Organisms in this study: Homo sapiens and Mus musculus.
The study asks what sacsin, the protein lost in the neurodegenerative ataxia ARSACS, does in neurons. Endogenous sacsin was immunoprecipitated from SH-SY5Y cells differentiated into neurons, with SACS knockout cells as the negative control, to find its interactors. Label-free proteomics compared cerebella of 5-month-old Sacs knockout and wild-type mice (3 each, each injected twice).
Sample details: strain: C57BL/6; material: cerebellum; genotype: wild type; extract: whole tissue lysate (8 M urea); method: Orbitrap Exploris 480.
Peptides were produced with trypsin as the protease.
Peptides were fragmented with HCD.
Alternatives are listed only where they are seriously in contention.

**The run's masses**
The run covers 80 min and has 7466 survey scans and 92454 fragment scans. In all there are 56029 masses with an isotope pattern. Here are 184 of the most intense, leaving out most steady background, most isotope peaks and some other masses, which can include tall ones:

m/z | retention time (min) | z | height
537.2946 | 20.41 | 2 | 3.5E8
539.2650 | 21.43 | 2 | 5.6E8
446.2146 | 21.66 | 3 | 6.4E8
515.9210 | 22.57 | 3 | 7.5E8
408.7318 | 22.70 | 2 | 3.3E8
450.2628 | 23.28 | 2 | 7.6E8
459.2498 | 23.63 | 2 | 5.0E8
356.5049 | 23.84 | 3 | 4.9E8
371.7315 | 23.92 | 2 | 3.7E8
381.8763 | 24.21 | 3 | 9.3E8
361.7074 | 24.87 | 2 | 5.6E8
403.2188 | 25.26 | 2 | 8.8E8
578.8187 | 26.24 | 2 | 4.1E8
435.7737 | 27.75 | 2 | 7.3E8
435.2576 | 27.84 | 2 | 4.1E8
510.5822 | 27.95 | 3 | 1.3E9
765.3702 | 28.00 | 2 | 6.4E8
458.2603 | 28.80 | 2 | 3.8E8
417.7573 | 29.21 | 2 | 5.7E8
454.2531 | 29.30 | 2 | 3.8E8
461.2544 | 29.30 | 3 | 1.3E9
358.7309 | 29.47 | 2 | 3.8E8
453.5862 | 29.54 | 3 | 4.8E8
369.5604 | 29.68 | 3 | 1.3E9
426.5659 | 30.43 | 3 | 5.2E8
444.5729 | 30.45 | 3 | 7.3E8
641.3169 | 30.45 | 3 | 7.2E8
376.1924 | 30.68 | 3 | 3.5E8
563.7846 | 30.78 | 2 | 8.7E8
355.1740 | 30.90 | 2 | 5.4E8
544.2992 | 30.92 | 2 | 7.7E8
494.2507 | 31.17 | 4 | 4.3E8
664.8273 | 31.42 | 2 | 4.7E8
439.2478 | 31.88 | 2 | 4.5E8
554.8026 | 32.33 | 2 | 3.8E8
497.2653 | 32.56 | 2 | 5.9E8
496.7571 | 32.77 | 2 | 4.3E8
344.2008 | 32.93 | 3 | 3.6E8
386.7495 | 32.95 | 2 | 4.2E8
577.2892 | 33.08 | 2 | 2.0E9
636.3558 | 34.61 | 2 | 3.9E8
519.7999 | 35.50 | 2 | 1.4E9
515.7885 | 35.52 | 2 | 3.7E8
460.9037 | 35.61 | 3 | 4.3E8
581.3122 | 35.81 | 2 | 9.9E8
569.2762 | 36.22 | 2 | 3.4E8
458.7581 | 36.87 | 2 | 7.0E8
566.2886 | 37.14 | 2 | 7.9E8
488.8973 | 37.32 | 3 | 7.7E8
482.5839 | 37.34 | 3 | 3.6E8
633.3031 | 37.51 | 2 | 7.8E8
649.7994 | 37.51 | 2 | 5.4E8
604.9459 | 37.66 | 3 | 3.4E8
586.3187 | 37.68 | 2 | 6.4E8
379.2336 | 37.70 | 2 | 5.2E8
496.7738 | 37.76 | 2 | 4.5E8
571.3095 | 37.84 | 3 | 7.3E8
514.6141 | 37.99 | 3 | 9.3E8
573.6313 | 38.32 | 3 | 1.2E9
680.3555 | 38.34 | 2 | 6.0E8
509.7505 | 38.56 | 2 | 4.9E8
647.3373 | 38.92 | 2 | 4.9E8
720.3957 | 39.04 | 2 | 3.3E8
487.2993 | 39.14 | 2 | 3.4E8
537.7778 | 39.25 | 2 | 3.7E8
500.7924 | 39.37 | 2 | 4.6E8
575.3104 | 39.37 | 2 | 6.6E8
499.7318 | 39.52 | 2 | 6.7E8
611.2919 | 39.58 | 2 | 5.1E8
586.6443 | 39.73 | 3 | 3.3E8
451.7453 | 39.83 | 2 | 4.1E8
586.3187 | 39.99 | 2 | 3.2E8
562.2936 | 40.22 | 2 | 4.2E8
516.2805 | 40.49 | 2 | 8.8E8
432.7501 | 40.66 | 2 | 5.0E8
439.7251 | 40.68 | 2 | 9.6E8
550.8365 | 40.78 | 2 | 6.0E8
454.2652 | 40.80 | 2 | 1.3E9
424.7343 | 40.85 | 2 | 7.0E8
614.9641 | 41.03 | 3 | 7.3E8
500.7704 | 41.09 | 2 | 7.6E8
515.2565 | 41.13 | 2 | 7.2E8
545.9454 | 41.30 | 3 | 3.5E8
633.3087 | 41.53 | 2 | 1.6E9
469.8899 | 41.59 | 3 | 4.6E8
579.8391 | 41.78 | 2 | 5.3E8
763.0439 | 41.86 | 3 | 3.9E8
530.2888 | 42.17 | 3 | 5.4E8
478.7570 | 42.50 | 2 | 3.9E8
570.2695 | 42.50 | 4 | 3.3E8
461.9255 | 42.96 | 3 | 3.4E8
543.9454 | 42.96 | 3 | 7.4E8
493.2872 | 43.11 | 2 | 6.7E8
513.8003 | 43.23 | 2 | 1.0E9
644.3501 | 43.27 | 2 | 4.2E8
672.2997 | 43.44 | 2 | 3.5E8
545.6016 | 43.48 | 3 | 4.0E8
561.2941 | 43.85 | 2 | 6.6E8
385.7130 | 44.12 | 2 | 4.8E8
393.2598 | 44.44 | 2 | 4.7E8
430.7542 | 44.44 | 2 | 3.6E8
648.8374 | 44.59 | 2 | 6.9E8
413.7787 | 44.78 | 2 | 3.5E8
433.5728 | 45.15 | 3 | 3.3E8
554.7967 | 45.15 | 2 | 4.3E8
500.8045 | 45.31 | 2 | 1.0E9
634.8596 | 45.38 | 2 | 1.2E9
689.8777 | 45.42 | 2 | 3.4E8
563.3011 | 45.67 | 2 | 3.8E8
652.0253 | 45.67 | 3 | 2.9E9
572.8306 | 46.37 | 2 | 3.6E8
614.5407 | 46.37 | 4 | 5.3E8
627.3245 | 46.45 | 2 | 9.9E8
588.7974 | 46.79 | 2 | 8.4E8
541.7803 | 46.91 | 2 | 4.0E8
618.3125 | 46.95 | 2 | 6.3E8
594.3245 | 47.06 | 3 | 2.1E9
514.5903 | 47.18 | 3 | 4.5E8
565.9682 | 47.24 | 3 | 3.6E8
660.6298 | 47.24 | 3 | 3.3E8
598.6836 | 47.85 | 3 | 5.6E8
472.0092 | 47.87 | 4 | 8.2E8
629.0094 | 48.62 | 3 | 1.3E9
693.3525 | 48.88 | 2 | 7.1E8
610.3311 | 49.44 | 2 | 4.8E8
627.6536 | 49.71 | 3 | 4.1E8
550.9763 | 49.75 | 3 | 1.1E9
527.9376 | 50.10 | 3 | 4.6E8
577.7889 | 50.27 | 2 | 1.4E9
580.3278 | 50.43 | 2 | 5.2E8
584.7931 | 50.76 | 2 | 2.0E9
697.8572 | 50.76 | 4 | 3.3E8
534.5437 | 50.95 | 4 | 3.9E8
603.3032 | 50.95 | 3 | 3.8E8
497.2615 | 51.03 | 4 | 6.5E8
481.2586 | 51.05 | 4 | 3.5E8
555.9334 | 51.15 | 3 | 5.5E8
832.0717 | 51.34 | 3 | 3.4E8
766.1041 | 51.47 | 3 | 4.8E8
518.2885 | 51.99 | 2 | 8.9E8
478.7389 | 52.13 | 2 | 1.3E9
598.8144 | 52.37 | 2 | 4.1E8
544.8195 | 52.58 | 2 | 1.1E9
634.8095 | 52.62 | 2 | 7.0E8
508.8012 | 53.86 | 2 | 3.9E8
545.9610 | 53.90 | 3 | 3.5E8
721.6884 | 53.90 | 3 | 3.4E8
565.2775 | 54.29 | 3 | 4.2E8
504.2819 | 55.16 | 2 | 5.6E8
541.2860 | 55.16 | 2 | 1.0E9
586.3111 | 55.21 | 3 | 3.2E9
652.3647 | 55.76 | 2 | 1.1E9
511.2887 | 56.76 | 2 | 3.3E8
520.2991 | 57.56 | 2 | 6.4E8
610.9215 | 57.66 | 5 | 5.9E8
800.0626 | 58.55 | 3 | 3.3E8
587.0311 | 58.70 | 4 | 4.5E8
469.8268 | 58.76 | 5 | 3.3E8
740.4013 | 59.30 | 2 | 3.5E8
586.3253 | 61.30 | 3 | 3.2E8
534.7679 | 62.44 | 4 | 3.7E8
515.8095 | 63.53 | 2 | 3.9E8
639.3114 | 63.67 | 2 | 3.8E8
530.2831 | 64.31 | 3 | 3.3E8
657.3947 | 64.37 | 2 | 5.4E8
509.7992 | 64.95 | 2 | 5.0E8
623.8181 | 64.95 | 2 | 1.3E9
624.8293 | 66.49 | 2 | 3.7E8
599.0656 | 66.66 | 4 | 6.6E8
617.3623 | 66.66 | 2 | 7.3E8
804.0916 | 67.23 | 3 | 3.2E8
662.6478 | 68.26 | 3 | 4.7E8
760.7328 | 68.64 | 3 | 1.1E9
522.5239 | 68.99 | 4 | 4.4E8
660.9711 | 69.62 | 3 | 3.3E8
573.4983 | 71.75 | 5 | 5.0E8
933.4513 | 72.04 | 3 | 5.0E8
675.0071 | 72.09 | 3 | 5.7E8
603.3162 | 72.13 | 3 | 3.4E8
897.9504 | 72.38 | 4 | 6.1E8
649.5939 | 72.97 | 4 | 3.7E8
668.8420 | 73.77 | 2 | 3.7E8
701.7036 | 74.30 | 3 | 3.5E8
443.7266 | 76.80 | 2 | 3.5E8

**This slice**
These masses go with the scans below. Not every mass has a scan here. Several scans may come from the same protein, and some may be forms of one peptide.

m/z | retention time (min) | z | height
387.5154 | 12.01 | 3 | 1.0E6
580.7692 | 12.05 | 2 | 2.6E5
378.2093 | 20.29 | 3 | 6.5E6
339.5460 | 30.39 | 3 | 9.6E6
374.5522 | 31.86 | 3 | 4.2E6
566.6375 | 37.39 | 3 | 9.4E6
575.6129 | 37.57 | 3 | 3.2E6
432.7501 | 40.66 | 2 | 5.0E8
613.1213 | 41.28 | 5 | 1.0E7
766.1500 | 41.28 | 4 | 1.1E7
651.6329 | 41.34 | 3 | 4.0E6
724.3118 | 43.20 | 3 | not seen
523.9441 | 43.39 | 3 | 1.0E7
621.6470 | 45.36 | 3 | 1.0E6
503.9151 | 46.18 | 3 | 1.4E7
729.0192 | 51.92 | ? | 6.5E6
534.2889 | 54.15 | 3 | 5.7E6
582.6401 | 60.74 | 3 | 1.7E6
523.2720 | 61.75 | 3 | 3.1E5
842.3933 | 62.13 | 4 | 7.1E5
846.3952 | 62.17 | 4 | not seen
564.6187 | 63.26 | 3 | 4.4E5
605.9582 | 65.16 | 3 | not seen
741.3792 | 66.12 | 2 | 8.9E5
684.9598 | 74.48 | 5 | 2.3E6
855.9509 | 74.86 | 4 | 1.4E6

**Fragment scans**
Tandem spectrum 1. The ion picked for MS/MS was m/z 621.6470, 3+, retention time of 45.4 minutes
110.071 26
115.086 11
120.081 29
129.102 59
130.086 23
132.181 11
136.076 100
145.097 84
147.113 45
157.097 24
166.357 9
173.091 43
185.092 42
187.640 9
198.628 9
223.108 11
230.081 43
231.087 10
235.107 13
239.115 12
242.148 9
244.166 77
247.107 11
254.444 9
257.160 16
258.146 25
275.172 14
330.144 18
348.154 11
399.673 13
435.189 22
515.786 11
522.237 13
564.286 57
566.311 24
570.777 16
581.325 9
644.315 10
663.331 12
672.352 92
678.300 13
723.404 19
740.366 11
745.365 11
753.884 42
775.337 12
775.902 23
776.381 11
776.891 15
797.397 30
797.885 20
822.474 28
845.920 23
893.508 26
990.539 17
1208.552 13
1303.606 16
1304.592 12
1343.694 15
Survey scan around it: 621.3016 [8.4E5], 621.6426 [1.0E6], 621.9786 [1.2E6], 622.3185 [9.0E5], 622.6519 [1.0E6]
Annotated peaks: 147.113 y1 +K, 275.172 y2 +Q, 723.404 y6, 822.474 y7 +V, 893.508 y8 +A, 515.786 y9^2 +H, 566.311 y10^2 +T, 1343.694 y12 +PD, 672.352 y12^2, 753.884 y13^2 +Y, 797.397 y14^2 +S, 845.920 y15^2 +P, 564.286 y15^3, 173.091 b2 +TA, 129.102 y1-H2O, 130.086 y1-NH3, 257.160 y2-H2O, 258.146 y2-NH3, 745.365 y13-NH3^2, 145.097 a2, 242.148 a3, 157.097 int PS-CO, 185.092 int PS, 235.107 int AY, 239.115 int TH, 330.144 int PSY-H2O, 348.154 int PSY, 110.071 imm(H), 136.076 imm(Y)
ID: TAPSYPDTHAVTAYLQK
Confidence: high, 99%
Close rivals: -

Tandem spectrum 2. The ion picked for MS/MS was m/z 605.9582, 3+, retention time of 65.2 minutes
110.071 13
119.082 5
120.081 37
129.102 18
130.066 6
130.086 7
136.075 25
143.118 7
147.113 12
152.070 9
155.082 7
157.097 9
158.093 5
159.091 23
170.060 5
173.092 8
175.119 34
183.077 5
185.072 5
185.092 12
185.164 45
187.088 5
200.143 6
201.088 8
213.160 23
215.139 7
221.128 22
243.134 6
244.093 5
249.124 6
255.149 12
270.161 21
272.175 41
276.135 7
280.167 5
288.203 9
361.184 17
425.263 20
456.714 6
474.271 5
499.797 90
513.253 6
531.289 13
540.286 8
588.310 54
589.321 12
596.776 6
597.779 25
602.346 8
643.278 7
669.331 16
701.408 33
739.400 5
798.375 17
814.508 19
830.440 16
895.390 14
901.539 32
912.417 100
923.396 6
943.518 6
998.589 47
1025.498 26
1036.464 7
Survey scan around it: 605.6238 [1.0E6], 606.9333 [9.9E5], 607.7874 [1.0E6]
Annotated peaks: 175.119 y1 +R, 361.184 y3 +GE, 474.271 y4 +L, 531.289 y5 +G, 588.310 y6 +G, 830.440 y8 +EL, 943.518 y9 +I, 589.321 y11^2 +AY, 158.093 y1-NH3, 120.081 imm(F), 136.075 imm(Y)
ID: MDFQNAYIELGGLGER at M+3
Confidence: fairly high, 90%
Close rivals: MDFQN[Deamidated]AYIELGGLGER at M+2 [very low, 5%]
The extra dalton could be deamidation or an isotope peak.

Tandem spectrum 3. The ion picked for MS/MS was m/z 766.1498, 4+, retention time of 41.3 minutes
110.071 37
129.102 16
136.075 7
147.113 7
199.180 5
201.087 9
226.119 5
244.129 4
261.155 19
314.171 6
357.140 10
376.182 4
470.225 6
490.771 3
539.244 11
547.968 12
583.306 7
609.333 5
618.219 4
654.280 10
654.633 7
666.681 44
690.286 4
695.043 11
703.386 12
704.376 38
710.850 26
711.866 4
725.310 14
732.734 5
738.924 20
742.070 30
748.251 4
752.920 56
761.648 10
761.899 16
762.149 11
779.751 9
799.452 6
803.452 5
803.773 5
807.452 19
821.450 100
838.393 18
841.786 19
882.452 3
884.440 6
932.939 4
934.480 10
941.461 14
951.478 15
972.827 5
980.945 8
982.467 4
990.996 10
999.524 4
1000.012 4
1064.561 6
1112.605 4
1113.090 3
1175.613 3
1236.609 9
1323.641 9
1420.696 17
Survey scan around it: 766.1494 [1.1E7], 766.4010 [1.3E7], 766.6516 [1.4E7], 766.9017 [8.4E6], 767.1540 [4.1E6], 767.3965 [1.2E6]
Annotated peaks: 147.113 y1 +K, 261.155 y2 +N, 376.182 y3 +D, 539.244 y4 +Y, 725.310 y6 +AD, 838.393 y7 +I, 951.478 y8 +I, 1064.561 y9 +I, 1236.609 y11 +GD, 1323.641 y12 +S, 1420.696 y13 +P, 710.850 y13^2, 490.771 b9^2, 703.386 b14^2, 752.920 b15^2 +V, 821.450 b16^2 +H, 547.968 b16^3, 609.333 b18^3 +PS, 999.524 b20^2 +GD, 666.681 b20^3, 704.376 b21^3 +I, 1112.605 b22^2 +I, 742.070 b22^3, 841.786 b25^3 +IAD, 934.480 b27^3 +YD, 129.102 y1-H2O, 244.129 y2-NH3, 990.996 b20-NH3^2, 761.648 prec-H2O^4, 761.899 prec-NH3^4, 357.140 int PSGD, 470.225 int PSGDI, 583.306 int PSGDII, 110.071 imm(H), 136.075 imm(Y), 762.149 prec-NH3^4+i
ID: GRSPGQLQRPTGVAVHPSGDIIIADYDNK
Confidence: high, 99%
Close rivals: -

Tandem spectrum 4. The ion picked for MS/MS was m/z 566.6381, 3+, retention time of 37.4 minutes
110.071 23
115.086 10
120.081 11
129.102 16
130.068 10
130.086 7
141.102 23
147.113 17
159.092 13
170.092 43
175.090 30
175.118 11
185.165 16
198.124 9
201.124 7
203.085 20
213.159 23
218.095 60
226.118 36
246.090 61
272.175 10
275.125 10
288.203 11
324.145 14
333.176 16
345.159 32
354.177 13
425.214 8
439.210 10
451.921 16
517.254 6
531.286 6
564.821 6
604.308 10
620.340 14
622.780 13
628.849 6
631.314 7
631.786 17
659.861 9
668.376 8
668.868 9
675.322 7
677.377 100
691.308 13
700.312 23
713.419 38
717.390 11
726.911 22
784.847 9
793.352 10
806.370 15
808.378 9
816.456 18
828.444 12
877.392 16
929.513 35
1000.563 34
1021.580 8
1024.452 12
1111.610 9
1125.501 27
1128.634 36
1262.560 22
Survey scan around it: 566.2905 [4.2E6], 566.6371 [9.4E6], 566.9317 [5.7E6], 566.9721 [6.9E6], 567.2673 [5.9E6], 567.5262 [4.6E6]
Annotated peaks: 147.113 y1 +K, 333.176 y3 +GE, 604.308 y5 +RD, 717.390 y6 +I, 816.456 y7 +V, 1128.634 y10 +QAL, 564.821 y10^2, 628.849 y11^2 +Q, 677.377 y12^2 +P, 451.921 y12^3, 726.911 y13^2 +V, 246.090 b2 +NM, 345.159 b3 +V, 129.102 y1-H2O, 130.086 y1-NH3, 130.068 y2-NH3^2, 1111.610 y10-NH3, 620.340 y11-NH3^2, 668.376 y12-H2O^2, 668.868 y12-NH3^2, 218.095 a2, 185.165 int LV-CO, 198.124 int PQ-CO, 213.159 int LV, 226.118 int PQ, 354.177 int PQQ, 425.214 int PQQA
ID: NMVPQQALVIRDGEK
Confidence: high, 99%
Close rivals: -

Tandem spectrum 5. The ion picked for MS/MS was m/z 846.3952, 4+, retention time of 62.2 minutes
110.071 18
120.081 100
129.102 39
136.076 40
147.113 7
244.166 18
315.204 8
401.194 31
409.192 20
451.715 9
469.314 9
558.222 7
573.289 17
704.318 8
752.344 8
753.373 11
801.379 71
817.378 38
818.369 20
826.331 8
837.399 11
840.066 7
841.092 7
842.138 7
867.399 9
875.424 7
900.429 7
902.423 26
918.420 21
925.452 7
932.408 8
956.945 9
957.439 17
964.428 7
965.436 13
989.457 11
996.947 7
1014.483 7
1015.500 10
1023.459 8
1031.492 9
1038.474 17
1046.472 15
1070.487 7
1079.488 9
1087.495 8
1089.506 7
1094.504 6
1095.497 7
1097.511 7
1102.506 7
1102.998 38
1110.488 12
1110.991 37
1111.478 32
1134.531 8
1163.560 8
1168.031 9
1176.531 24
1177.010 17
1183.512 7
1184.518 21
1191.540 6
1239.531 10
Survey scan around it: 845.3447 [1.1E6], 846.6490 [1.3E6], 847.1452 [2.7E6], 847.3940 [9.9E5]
Annotated peaks: 147.113 y1 +K, 244.166 y2 +P, 315.204 y3 +A, 817.378 y7, 409.192 y7^2, 918.420 y8 +T, 573.289 b5, 867.399 b7 +YM, 956.945 b17^2, 1038.474 b18^2 +Y, 1102.998 b19^2 +E, 1176.531 b20^2 +F, 1023.459 b26^3, 1079.488 b28^3 +AP, 129.102 y1-H2O, 1014.483 y9-NH3, 842.138 prec-NH3^4, 120.081 imm(F), 136.076 imm(Y), 957.439 b17^2+i
ID: IDKTDYMVGSYGPRAEEYEFLTPM[Oxidation]EEAPK
Confidence: fairly high, 85%
Close rivals: -

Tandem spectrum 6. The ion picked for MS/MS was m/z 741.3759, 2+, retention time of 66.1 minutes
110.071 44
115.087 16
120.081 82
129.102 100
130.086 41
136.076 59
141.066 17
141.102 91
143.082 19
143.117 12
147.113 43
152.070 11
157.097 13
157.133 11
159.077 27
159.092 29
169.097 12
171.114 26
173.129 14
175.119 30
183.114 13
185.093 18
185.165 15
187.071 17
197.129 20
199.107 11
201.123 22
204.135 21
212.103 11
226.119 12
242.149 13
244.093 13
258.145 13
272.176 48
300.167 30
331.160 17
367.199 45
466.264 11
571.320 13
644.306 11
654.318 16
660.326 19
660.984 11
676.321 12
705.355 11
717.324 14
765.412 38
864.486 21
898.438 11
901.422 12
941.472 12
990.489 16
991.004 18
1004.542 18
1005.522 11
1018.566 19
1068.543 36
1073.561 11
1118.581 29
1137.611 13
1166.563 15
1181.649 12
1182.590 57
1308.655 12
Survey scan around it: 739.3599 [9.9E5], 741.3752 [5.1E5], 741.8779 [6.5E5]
Annotated peaks: 147.113 y1 +K, 204.135 y2 +G, 367.199 y3 +Y, 466.264 y4 +V, 765.412 y7 +GEL, 864.486 y8 +V, 1068.543 y10 +GM[Oxidation], 1182.590 y11 +N, 300.167 b2 +IW, 129.102 y1-H2O, 130.086 y1-NH3, 1004.542 y10-CH4SO, 1118.581 y11-CH4SO, 676.321 y12-NH3^2, 272.176 a2, 136.076 imm(Y), 159.092 imm(W)
ID: IWNGM[Oxidation]VGELVYGK
Confidence: high, 99%
Close rivals: -

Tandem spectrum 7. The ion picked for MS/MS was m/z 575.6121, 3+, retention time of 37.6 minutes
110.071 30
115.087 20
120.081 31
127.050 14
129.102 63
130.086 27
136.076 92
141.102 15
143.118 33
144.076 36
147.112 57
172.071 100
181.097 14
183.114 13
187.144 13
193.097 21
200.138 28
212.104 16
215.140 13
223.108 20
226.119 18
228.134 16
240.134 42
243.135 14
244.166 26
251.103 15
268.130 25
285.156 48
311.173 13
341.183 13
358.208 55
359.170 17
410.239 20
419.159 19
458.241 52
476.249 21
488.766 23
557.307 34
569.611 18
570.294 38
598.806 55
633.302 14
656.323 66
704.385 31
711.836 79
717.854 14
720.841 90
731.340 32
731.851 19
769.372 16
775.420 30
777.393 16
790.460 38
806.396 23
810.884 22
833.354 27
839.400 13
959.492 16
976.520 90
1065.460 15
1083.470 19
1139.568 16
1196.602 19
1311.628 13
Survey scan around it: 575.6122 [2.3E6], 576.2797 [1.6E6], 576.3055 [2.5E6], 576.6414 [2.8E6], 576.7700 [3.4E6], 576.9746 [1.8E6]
Annotated peaks: 147.112 y1 +K, 358.208 y3 +PN, 790.460 y6 +YRI, 976.520 y8 +GE, 488.766 y8^2, 570.294 y9^2 +Y, 1196.602 y10 +G, 598.806 y10^2, 1311.628 y11 +D, 656.323 y11^2, 720.841 y12^2 +E, 777.393 y13^2 +L, 172.071 b2 +NG, 285.156 b3 +L, 129.102 y1-H2O, 130.086 y1-NH3, 341.183 y3-NH3, 959.492 y8-NH3, 711.836 y12-H2O^2, 268.130 b3-NH3, 144.076 a2, 569.611 prec-H2O^3, 212.104 int PN, 215.140 int LE-CO, 243.135 int LE, 136.076 imm(Y)
ID: NGLEDGYGEYRIPNK
Confidence: high, 99%
Close rivals: -

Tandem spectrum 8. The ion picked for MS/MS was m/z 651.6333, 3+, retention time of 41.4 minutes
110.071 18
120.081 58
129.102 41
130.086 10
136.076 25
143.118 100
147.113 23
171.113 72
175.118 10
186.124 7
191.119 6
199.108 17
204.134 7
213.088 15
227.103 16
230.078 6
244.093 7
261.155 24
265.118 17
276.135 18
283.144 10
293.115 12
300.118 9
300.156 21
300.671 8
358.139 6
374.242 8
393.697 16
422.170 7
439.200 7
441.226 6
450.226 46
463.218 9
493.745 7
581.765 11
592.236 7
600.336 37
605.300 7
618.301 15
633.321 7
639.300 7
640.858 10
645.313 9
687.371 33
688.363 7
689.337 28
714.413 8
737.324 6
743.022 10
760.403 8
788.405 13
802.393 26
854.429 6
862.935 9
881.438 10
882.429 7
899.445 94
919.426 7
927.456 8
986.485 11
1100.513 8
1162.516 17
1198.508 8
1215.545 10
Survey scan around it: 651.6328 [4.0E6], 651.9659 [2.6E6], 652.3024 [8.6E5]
Annotated peaks: 147.113 y1 +K, 261.155 y2 +N, 374.242 y3 +L, 600.336 y5 +PE, 300.671 y5^2, 687.371 y6 +S, 802.393 y7 +D, 899.445 y8 +P, 450.226 y8^2, 986.485 y9 +S, 493.745 y9^2, 1100.513 y10 +N, 1215.545 y11 +D, 171.113 b2 +AV, 300.156 b3 +E, 463.218 b4 +Y, 129.102 y1-H2O, 130.086 y1-NH3, 881.438 y8-H2O, 882.429 y8-NH3, 441.226 y8-H2O^2, 1198.508 y11-NH3, 737.324 y13-NH3^2, 143.118 a2, 199.108 int PE-CO, 213.088 int PD, 227.103 int PE, 230.078 int DN, 244.093 int QD, 265.118 int EY-CO, 276.135 int FQ, 293.115 int EY, 300.118 int SPD, 439.200 int YFQ, 639.300 int PDSPEL, 120.081 imm(F), 136.076 imm(Y)
ID: AVEYFQDNSPDSPELNK
Confidence: high, 99%
Close rivals: -
Likely co-fragmented peptide: RAGAFDAVPC[Carbamidomethyl]YHWSAGGK (3+, m/z 650.64): 204.134 y2, 605.300 y6, 618.301 b6, 689.337 b7, 788.405 b8, 1162.516 y10

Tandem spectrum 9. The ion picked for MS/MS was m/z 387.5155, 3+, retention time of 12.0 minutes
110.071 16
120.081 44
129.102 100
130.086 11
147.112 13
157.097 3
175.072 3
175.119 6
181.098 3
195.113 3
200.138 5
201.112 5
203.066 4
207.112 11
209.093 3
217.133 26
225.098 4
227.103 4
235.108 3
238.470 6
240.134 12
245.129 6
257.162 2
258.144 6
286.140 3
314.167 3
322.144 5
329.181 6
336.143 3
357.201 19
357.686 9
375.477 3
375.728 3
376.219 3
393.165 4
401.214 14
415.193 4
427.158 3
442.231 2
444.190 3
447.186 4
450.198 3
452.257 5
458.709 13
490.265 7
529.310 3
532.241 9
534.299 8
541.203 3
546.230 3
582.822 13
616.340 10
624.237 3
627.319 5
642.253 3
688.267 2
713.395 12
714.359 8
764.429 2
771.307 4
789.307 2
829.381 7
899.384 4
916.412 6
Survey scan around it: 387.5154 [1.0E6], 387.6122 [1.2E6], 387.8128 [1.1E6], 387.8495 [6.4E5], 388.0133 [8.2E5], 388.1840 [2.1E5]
Annotated peaks: 175.119 y1 +R, 829.381 y7, 415.193 y7^2, 916.412 y8 +S, 458.709 y8^2, 245.129 b2 +FP, 899.384 b8, 450.198 b8^2, 447.186 y4-NH3, 217.133 a2, 110.071 imm(H), 120.081 imm(F)
ID: FPSHEVDSSR
Confidence: fairly high, 90%
Close rivals: -
Likely co-fragmented peptide: AKEPSEKPPEKPSKPER (5+, m/z 387.61): 200.138 b2, 329.181 b3, 401.214 y3, 529.310 y4, 616.340 y5, 713.395 y6

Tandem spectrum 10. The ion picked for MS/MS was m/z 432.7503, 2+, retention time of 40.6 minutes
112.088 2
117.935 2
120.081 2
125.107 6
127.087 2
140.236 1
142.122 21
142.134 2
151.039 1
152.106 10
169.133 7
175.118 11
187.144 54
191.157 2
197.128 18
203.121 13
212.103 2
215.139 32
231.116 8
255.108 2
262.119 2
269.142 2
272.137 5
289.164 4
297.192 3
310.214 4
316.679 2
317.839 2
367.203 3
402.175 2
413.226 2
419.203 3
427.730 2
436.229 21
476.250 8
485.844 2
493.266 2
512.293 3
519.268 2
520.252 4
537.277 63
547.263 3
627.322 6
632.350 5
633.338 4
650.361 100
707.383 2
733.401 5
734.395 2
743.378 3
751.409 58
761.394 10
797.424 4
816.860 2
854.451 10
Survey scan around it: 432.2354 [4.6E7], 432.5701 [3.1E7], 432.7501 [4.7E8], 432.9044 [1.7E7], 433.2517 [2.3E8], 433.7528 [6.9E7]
Annotated peaks: 175.118 y1 +R, 289.164 y2 +N, 436.229 y3 +F, 537.277 y4 +T, 269.142 y4^2, 650.361 y5 +L, 751.409 y6 +T, 215.139 b2 +LT, 272.137 y2-NH3, 419.203 y3-NH3, 519.268 y4-H2O, 520.252 y4-NH3, 632.350 y5-H2O, 633.338 y5-NH3, 316.679 y5-H2O^2, 733.401 y6-H2O, 367.203 y6-H2O^2, 197.128 b2-H2O, 310.214 b3-H2O, 187.144 a2, 262.119 int FN, 476.250 int LTFN, 112.088 imm(R-NH3), 120.081 imm(F)
ID: LTLTFNR
Confidence: high, 99%
Close rivals: -

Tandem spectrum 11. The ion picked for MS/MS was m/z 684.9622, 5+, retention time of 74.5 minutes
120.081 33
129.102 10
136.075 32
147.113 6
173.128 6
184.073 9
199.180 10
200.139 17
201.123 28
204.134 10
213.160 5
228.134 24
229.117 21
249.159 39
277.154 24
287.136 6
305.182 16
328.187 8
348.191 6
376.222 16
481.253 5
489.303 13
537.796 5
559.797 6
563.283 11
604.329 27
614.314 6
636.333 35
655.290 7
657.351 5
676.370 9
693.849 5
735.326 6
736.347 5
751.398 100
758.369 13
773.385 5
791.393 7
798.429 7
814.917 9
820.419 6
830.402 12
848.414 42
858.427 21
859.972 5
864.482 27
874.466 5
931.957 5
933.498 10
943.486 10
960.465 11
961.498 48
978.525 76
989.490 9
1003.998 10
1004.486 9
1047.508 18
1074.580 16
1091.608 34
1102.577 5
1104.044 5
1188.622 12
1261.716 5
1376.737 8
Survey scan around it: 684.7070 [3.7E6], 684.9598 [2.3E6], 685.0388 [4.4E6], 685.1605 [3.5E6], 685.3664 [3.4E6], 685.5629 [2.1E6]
Annotated peaks: 636.333 y10^2, 693.849 y11^2 +D, 758.369 y12^2 +E, 814.917 y13^2 +L, 858.427 y14^2 +S, 931.957 y15^2 +F, 960.465 y16^2 +G, 1003.998 y17^2 +S, 1047.508 y18^2 +S, 1104.044 y19^2 +L, 1102.577 y29^3, 229.117 b2 +DL, 328.187 b3 +V, 201.123 a2, 348.191 int FSL, 120.081 imm(F), 136.075 imm(Y)
ID: DLVVLLFETALLSSGFSLEDPQTHSNRIYR
Confidence: fairly high, 90%
Close rivals: -

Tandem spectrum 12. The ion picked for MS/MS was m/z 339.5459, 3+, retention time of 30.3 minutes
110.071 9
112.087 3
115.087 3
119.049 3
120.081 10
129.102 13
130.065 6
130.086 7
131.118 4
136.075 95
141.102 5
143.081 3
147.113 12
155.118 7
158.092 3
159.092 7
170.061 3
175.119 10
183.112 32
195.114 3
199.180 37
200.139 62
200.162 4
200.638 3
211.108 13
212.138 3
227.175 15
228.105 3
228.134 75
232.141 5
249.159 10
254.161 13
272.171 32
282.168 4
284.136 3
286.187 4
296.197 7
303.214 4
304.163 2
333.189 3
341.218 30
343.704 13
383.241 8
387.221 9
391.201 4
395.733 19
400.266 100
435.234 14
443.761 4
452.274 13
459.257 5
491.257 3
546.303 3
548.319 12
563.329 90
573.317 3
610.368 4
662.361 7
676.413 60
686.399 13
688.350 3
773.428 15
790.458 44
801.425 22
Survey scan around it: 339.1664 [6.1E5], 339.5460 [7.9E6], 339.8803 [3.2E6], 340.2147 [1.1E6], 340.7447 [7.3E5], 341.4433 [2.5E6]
Annotated peaks: 147.113 y1 +K, 303.214 y2 +R, 400.266 y3 +P, 200.638 y3^2, 563.329 y4 +Y, 282.168 y4^2, 676.413 y5 +L, 790.458 y6 +N, 395.733 y6^2, 452.274 y7^2 +L, 227.175 b2 +LL, 341.218 b3 +N, 129.102 y1-H2O, 130.086 y1-NH3, 286.187 y2-NH3, 383.241 y3-NH3, 546.303 y4-NH3, 773.428 y6-NH3, 387.221 y6-NH3^2, 443.761 y7-NH3^2, 199.180 a2, 200.139 int LN-CO, 228.134 int LN, 254.161 int PR, 112.087 imm(R-NH3), 136.075 imm(Y)
ID: LLNLYPRK
Confidence: low, 50%
Close rivals: ILNLYPRK [low, 50%]
I/L variants: identical fragment masses.

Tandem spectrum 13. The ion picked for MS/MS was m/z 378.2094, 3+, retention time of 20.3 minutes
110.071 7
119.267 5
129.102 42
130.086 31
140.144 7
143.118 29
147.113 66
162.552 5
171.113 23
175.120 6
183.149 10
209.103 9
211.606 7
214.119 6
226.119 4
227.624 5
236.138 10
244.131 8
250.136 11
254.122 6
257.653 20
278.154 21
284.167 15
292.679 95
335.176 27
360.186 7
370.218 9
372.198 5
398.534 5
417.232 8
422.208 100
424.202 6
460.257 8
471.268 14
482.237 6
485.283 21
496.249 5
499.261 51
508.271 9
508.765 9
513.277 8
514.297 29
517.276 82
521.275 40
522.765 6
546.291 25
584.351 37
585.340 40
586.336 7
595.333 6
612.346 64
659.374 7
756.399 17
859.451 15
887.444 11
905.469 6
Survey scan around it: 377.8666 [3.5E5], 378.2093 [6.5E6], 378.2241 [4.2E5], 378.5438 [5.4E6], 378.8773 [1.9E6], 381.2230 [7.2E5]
Annotated peaks: 147.113 y1 +K, 278.154 y2 +M, 335.176 y3 +G, 422.208 y4 +S, 211.606 y4^2, 521.275 y5 +V, 460.257 y8^2 +REI, 517.276 y9^2 +N, 214.119 b2 +VN, 370.218 b3 +R, 499.261 b4 +E, 250.136 b4^2, 612.346 b5 +I, 129.102 y1-H2O, 130.086 y1-NH3, 508.271 y9-H2O^2, 508.765 y9-NH3^2, 482.237 b4-NH3, 471.268 a4, 584.351 a5, 226.119 int VSG-H2O, 244.131 int VSG, 513.277 int NREI
ID: VNREIVSGMK
Confidence: high, 99%
Close rivals: -

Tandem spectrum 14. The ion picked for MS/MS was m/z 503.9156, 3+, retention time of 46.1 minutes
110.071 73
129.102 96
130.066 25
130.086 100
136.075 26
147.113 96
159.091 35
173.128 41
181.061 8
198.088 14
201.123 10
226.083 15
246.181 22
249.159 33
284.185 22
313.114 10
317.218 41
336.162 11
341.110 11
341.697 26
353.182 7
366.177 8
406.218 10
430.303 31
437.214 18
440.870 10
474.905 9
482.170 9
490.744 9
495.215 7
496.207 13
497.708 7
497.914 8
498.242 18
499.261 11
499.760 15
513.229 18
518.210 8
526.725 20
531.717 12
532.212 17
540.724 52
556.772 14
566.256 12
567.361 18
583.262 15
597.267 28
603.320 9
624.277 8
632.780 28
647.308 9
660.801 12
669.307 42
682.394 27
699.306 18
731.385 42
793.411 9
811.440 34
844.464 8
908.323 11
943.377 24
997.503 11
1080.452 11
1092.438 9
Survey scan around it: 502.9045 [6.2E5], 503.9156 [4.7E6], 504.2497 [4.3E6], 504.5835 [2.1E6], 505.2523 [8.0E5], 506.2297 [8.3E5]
Annotated peaks: 147.113 y1 +K, 246.181 y2 +V, 317.218 y3 +A, 430.303 y4 +L, 567.361 y5 +H, 284.185 y5^2, 682.394 y6 +D, 341.697 y6^2, 811.440 y7 +E, 406.218 y7^2, 997.503 y8 +W, 499.261 y8^2, 556.772 y9^2 +D, 437.214 y11^3 +T[Dehydrated]N, 474.905 y12^3 +L, 201.123 b2 +SL, 513.229 b5 +T[Dehydrated]ND, 699.306 b6 +W, 943.377 b8 +ED, 1080.452 b9 +H, 540.724 b9^2, 597.267 b10^2 +L, 632.780 b11^2 +A, 129.102 y1-H2O, 130.086 y1-NH3, 793.411 y7-H2O, 490.744 y8-NH3^2, 495.215 b5-H2O, 496.207 b5-NH3, 531.717 b9-H2O^2, 532.212 b9-NH3^2, 624.277 b11-NH3^2, 173.128 a2, 497.914 prec-H2O^3, 498.242 prec-NH3^3, 198.088 int T[Dehydrated]N, 313.114 int T[Dehydrated]ND, 366.177 int DHL, 110.071 imm(H), 159.091 imm(W)
ID: SLT[Dehydrated]NDWEDHLAVK
Confidence: medium, 80%
Close rivals: -

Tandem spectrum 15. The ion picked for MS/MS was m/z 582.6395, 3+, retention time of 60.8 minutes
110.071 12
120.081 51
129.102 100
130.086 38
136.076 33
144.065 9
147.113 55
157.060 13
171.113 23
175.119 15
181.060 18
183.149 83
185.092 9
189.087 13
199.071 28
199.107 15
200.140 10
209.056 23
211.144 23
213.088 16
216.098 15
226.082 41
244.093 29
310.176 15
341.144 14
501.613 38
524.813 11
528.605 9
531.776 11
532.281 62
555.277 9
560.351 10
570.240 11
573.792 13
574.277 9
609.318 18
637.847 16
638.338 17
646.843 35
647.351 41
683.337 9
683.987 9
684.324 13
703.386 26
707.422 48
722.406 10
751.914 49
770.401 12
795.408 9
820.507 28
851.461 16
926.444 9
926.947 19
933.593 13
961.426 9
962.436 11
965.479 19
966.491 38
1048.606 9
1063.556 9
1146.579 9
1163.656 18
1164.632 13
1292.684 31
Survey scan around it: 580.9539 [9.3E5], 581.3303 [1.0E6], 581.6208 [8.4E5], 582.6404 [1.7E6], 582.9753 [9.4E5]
Annotated peaks: 147.113 y1 +K, 560.351 y5, 707.422 y6 +F, 820.507 y7 +I, 933.593 y8 +L, 1048.606 y9 +D, 524.813 y9^2, 1163.656 y10 +D, 1292.684 y11 +E, 646.843 y11^2, 703.386 y12^2 +I, 751.914 y13^2 +P, 501.613 y13^3, 244.093 b2 +EN, 341.144 b3 +P, 129.102 y1-H2O, 130.086 y1-NH3, 637.847 y11-H2O^2, 638.338 y11-NH3^2, 226.082 b2-H2O, 216.098 a2, 570.240 int PIEDD, 120.081 imm(F)
ID: ENPIEDDLIFRVGTK
Confidence: high, 99%
Close rivals: -

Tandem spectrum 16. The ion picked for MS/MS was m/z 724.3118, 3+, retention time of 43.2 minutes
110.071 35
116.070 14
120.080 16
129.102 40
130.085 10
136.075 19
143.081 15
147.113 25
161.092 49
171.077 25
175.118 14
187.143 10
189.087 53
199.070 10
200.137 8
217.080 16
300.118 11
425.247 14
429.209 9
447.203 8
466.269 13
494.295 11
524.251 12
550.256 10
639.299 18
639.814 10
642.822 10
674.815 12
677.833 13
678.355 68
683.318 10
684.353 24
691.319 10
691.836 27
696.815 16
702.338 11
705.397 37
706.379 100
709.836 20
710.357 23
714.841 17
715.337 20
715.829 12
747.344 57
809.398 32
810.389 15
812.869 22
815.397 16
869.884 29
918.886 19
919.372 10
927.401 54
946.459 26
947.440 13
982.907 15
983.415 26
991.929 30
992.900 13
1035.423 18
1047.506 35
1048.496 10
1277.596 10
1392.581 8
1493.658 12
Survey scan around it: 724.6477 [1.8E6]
Annotated peaks: 147.113 y1 +K, 466.269 y3 +RY, 678.355 y5 +PD, 809.398 y6 +M, 946.459 y7 +H, 1047.506 y8 +T, 524.251 y8^2, 1277.596 y10 +MV, 639.299 y10^2, 696.815 y11^2 +D, 1493.658 y12 +T, 747.344 y12^2, 812.869 y13^2 +M, 869.884 y14^2 +N, 927.401 y15^2 +D, 991.929 y16^2 +E, 1035.423 y17^2 +S, 189.087 b2 +TS, 129.102 y1-H2O, 130.085 y1-NH3, 918.886 y15-NH3^2, 982.907 y16-H2O^2, 983.415 y16-NH3^2, 171.077 b2-H2O, 300.118 b3-H2O, 161.092 a2, 199.070 int SE-H2O, 217.080 int SE, 110.071 imm(H), 136.075 imm(Y)
ID: TSEDNMTDMVTHMPDRYK
Confidence: high, 99%
Close rivals: -

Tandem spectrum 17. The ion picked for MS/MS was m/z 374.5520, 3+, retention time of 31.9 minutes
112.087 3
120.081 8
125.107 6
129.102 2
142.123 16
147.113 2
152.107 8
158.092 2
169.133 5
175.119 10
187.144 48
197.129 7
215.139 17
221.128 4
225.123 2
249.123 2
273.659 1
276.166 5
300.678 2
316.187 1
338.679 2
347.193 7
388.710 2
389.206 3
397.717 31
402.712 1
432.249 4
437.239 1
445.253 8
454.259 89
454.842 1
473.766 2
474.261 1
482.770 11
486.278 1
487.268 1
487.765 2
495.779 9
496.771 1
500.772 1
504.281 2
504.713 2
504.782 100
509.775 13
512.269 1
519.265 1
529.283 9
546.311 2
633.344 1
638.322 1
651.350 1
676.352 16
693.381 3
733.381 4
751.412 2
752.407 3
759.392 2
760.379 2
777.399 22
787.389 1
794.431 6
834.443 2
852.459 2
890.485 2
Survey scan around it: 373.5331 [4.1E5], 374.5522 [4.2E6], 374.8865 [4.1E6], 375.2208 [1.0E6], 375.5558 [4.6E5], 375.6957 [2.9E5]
Relative to scan 10, the neutral mass is about 257.15 Da heavier. Shared peaks include scan 10's b2 and y1. Moved by the same mass, divided by the ion's charge: scan 10's y2 to 546.311 (y4 here), y3 to 693.381 (y5 here), y4 to 794.431 (y6 here), y4^2 to 397.717 (y6^2 here).
Annotated peaks: 175.119 y1 +R, 276.166 y2 +T, 546.311 y4 +NR, 273.659 y4^2, 693.381 y5 +F, 347.193 y5^2, 794.431 y6 +T, 397.717 y6^2, 454.259 y7^2 +L, 504.782 y8^2 +T, 215.139 b2 +LT, 158.092 y1-NH3, 529.283 y4-NH3, 676.352 y5-NH3, 338.679 y5-NH3^2, 777.399 y6-NH3, 388.710 y6-H2O^2, 389.206 y6-NH3^2, 890.485 y7-NH3, 445.253 y7-H2O^2, 495.779 y8-H2O^2, 197.129 b2-H2O, 187.144 a2, 221.128 int TF-CO, 249.123 int TF, 316.187 int TLT, 519.265 int TFNR, 112.087 imm(R-NH3), 120.081 imm(F)
ID: LTLTFNRTR
Confidence: high, 99%
Close rivals: -

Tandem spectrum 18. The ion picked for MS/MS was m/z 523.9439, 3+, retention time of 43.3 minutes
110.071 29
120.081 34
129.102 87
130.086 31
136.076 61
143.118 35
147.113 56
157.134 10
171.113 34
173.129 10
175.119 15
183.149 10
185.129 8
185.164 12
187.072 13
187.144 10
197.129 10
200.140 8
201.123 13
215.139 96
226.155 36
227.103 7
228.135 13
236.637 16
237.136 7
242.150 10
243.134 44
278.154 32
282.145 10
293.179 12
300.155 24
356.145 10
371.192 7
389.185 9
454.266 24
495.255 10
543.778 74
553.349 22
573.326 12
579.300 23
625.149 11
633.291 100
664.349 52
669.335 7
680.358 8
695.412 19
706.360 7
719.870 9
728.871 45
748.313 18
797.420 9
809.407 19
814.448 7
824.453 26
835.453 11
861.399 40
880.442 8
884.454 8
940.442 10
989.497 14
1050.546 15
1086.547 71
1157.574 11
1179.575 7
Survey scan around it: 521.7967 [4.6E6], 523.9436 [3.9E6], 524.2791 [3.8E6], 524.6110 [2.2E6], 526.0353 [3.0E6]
Annotated peaks: 147.113 y1 +K, 278.154 y2 +M, 633.291 y5 +PEE, 748.313 y6 +D, 861.399 y7 +L, 989.497 y8 +K, 495.255 y8^2, 1086.547 y9 +P, 543.778 y9^2, 579.300 y10^2 +A, 664.349 y12^2 +GL, 728.871 y13^2 +E, 243.134 b2 +IE, 300.155 b3 +G, 129.102 y1-H2O, 130.086 y1-NH3, 389.185 y3-H2O, 719.870 y13-H2O^2, 282.145 b3-H2O, 215.139 a2, 143.118 int GL-CO, 157.134 int LA-CO, 171.113 int GL, 185.129 int LA, 187.072 int EG, 226.155 int PK, 227.103 int PE, 242.150 int GLA, 356.145 int PEE, 371.192 int EGLA, 454.266 int PKLD, 680.358 int PKLDPE
ID: IEGLAPKLDPEEMK
Confidence: high, 99%
Close rivals: -

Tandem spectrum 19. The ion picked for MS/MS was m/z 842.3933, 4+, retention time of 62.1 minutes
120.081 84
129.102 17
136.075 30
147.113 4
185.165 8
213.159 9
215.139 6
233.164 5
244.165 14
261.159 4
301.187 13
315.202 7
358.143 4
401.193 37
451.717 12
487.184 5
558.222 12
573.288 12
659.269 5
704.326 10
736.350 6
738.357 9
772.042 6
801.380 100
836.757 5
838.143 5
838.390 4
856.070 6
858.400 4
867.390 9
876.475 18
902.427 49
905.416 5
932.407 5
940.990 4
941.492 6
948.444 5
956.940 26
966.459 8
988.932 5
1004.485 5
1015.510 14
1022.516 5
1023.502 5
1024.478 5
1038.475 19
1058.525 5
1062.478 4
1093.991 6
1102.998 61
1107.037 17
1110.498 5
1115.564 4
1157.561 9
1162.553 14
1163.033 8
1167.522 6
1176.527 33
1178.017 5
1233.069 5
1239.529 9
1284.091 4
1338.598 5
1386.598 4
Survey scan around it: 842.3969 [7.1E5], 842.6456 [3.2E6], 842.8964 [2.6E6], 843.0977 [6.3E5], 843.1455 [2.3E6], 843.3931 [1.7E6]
Relative to scan 5, this peptide measures about 16.01 Da lighter. Recurring here: scan 5's b7, b17^2, b18^2, b19^2, b20^2, y1, y2 and y3. Shifted by that mass, divided by the ion's charge: scan 5's y7 to 801.380, y7^2 to 401.193, y8 to 902.427.
Annotated peaks: 147.113 y1 +K, 244.165 y2 +P, 315.202 y3 +A, 704.326 y6 +MEE, 801.380 y7 +P, 401.193 y7^2, 902.427 y8 +T, 451.717 y8^2, 1015.510 y9 +L, 573.288 b5, 736.350 b6 +Y, 867.390 b7 +M, 966.459 b8 +V, 956.940 b17^2, 1038.475 b18^2 +Y, 1102.998 b19^2 +E, 1176.527 b20^2 +F, 1233.069 b21^2 +L, 856.070 b22^3 +T, 129.102 y1-H2O, 948.444 b8-H2O, 1093.991 b19-H2O^2, 1167.522 b20-H2O^2, 838.143 prec-NH3^4, 215.139 int LT, 233.164 int FL-CO, 261.159 int FL, 358.143 int PME, 487.184 int PMEE, 558.222 int PMEEA, 120.081 imm(F), 136.075 imm(Y), 838.390 prec-NH3^4+i
ID: IDKTDYMVGSYGPRAEEYEFLTPMEEAPK
Confidence: high, 99%
Close rivals: -

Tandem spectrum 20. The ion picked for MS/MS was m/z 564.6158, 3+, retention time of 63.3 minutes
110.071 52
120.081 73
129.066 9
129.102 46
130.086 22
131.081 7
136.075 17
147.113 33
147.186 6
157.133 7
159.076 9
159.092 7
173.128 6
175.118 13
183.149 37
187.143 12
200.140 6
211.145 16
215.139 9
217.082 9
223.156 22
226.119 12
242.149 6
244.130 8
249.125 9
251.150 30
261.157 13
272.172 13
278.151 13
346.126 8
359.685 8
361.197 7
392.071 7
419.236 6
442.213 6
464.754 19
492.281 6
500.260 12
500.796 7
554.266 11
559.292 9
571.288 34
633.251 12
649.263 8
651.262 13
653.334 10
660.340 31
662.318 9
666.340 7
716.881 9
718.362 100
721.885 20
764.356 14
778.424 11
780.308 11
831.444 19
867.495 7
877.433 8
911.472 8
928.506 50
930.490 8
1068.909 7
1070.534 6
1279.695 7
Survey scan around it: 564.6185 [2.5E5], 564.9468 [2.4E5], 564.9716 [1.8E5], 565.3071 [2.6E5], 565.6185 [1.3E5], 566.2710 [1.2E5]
Annotated peaks: 175.118 y1 +R, 272.172 y2 +P, 500.260 y4 +NN, 571.288 y5 +A, 718.362 y6 +F, 359.685 y6^2, 831.444 y7 +I, 928.506 y8 +P, 464.754 y8^2, 159.076 b2 +AS, 651.262 b6, 554.266 y5-NH3, 911.472 y8-NH3, 633.251 b6-H2O, 131.081 a2, 183.149 int IP-CO, 211.145 int IP, 217.082 int SE, 261.157 int FI, 346.126 int SEE, 120.081 imm(F)
ID: ASSEEFIPIFANNPR
Confidence: high, 99%
Close rivals: -

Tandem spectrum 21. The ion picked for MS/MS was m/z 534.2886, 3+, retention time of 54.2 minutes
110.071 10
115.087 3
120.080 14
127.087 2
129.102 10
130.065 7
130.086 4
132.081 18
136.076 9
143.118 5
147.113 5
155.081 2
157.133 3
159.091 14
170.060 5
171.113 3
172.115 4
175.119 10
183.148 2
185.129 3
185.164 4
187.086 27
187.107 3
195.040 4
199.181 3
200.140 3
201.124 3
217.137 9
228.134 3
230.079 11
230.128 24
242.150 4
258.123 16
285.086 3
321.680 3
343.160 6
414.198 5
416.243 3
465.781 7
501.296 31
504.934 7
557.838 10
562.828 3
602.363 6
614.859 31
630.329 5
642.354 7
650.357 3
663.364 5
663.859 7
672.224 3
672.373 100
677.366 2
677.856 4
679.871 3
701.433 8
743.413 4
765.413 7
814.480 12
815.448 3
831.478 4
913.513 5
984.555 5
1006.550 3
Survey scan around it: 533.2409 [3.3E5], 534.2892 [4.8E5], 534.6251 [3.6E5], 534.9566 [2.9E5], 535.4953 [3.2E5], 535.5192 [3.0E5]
Annotated peaks: 175.119 y1 +R, 831.478 y7, 416.243 y7^2, 465.781 y8^2 +V, 501.296 y9^2 +A, 557.838 y10^2 +I, 614.859 y11^2 +N, 672.373 y12^2 +D, 765.413 y13^2 +W, 258.123 b2 +AW, 630.329 y5-NH3, 743.413 y6-NH3, 913.513 y8-NH3, 984.555 y9-NH3, 663.364 y12-H2O^2, 663.859 y12-NH3^2, 230.128 a2, 143.118 int AV-CO, 157.133 int IA-CO, 171.113 int AV, 185.129 int IA, 200.140 int NI-CO, 228.134 int NI, 230.079 int DN, 242.150 int AVA, 343.160 int DNI, 414.198 int DNIA, 159.091 imm(W)
ID: AWDNIAVALTTNRR
Confidence: high, 99%
Close rivals: -

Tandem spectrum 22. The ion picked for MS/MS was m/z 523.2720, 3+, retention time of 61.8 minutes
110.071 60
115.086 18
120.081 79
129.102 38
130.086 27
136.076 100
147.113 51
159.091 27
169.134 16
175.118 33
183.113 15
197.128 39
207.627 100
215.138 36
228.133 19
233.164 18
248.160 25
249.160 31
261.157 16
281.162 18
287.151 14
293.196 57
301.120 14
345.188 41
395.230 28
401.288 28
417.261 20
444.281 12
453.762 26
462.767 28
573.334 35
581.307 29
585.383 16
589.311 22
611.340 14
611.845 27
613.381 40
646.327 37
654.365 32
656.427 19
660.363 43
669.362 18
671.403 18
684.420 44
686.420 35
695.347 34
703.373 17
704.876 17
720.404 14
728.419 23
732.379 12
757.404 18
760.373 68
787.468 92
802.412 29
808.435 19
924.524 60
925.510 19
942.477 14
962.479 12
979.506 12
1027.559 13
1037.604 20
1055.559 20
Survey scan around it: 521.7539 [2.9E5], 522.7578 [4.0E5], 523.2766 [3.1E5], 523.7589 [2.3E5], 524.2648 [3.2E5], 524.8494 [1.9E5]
Annotated peaks: 147.113 y1 +K, 248.160 y2 +T, 395.230 y3 +F, 581.307 y4 +W, 695.347 y5 +N, 808.435 y6 +L, 979.506 y8 +GN, 345.188 b3 +TRS, 589.311 b5 +PF, 646.327 b6 +G, 760.373 b7 +N, 129.102 y1-H2O, 130.086 y1-NH3, 962.479 y8-NH3, 732.379 a7, 120.081 imm(F), 159.091 imm(W)
ID: TRSPFGNLNWFTK
Confidence: high, 99%
Close rivals: -

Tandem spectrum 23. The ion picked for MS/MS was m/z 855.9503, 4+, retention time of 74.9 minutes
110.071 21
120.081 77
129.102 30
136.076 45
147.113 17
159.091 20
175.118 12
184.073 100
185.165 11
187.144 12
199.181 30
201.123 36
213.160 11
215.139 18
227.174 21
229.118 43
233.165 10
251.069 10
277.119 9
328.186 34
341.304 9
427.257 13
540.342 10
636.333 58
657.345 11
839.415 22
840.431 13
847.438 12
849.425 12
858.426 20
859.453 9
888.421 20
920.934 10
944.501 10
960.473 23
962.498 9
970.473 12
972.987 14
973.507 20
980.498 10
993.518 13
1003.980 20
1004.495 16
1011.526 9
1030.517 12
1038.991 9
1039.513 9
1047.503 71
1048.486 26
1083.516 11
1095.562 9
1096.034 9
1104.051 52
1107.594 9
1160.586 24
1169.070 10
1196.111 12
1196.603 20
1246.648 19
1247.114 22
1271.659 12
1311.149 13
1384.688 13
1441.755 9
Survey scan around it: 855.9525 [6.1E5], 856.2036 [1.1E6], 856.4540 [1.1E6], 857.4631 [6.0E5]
Same neutral mass as scan 11, in a different charge state and at about the same time. The peaks in common include scan 11's b2, b3, y10^2, y14^2, y16^2, y17^2, y18^2 and y19^2.
Annotated peaks: 175.118 y1 +R, 1271.659 y10, 636.333 y10^2, 858.426 y14^2, 960.473 y16^2 +GF, 1003.980 y17^2 +S, 1047.503 y18^2 +S, 1104.051 y19^2 +L, 1160.586 y20^2 +L, 1196.111 y21^2 +A, 1311.149 y23^2 +ET, 1384.688 y24^2 +F, 229.118 b2 +DL, 328.186 b3 +V, 427.257 b4 +V, 540.342 b5 +L, 849.425 y14-H2O^2, 1038.991 y18-NH3^2, 201.123 a2, 185.165 int LV-CO, 199.181 int LL-CO, 213.160 int LV, 227.174 int LL, 277.119 int FE, 110.071 imm(H), 120.081 imm(F), 136.076 imm(Y), 1196.603 y21^2+i
ID: DLVVLLFETALLSSGFSLEDPQTHSNRIYR
Confidence: high, 99%
Close rivals: -

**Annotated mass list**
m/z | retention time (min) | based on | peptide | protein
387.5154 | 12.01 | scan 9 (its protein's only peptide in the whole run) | FPSHEVDSSR | GPR52 (rests on one peptide)
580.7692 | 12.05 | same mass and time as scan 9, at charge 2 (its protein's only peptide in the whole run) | FPSHEVDSSR | GPR52 (rests on one peptide)
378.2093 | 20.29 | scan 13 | VNREIVSGMK | Arhgdia
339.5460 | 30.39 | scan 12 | LLNLYPRK (I or L uncertain) | Dpysl5
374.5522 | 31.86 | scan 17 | LTLTFNRTR | Atp5f1c
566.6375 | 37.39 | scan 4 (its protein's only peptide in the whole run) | NMVPQQALVIRDGEK | Atp1a4 (rests on one peptide)
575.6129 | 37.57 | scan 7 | NGLEDGYGEYRIPNK | Als2
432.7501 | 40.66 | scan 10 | LTLTFNR | Atp5f1c
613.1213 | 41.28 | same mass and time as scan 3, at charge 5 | GRSPGQLQRPTGVAVHPSGDIIIADYDNK | Trim2
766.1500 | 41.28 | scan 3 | GRSPGQLQRPTGVAVHPSGDIIIADYDNK | Trim2
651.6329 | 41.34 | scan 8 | AVEYFQDNSPDSPELNK | Exoc7
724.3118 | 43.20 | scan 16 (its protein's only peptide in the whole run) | TSEDNMTDMVTHMPDRYK | Arhgap23 (rests on one peptide)
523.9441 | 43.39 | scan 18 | IEGLAPKLDPEEMK | Tomm5
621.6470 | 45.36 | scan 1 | TAPSYPDTHAVTAYLQK | Als2
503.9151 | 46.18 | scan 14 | SLT[Dehydrated]NDWEDHLAVK (uncertain) | Hsp90ab1 (or a close relative), if the peptide is right
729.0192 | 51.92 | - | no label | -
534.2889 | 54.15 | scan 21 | AWDNIAVALTTNRR | Als2
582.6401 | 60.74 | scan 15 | ENPIEDDLIFRVGTK | Trim2
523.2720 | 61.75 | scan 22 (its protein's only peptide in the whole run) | TRSPFGNLNWFTK | Ano6 (rests on one peptide)
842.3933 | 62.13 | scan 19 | IDKTDYMVGSYGPRAEEYEFLTPMEEAPK | Arhgdia
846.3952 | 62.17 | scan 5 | IDKTDYMVGSYGPRAEEYEFLTPM[Oxidation]EEAPK | Arhgdia
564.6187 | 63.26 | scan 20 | ASSEEFIPIFANNPR | Vps11
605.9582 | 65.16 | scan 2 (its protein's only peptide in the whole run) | MDFQNAYIELGGLGER at M+3 | Atp1a4 (rests on one peptide)
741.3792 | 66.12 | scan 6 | IWNGM[Oxidation]VGELVYGK | Gria2 (or a close relative)
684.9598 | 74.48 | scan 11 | DLVVLLFETALLSSGFSLEDPQTHSNRIYR | Hsp90ab1
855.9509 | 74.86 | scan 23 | DLVVLLFETALLSSGFSLEDPQTHSNRIYR | Hsp90ab1

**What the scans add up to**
- Scans 1, 7 and 21: 3 peptides of Alsin (Als2, Q920R0). These scans cover residues 329-345, 1072-1086 and 1311-1324 of its 1651 residues.
- Scans 2 and 4: 2 peptides of Sodium/potassium-transporting ATPase subunit alpha-4 (Atp1a4, Q9WV27). These scans cover residues 173-187 and 546-561 of its 1032 residues.
- Scans 3 and 15: 2 peptides of Tripartite motif-containing protein 2 (Trim2, Q9ESN6). These scans cover residues 465-479 and 527-555 of its 744 residues.
- Scans 5, 13 and 19: 2 peptides of Rho GDP-dissociation inhibitor 1 (Arhgdia, Q99PT1). These scans cover residues 118-127 and 139-167 of its 204 residues.
- Scans 10 and 17: 2 peptides of ATP synthase F(1) complex subunit gamma, mitochondrial (Atp5f1c, Q91VR2). These scans cover residues 271-279 of its 298 residues.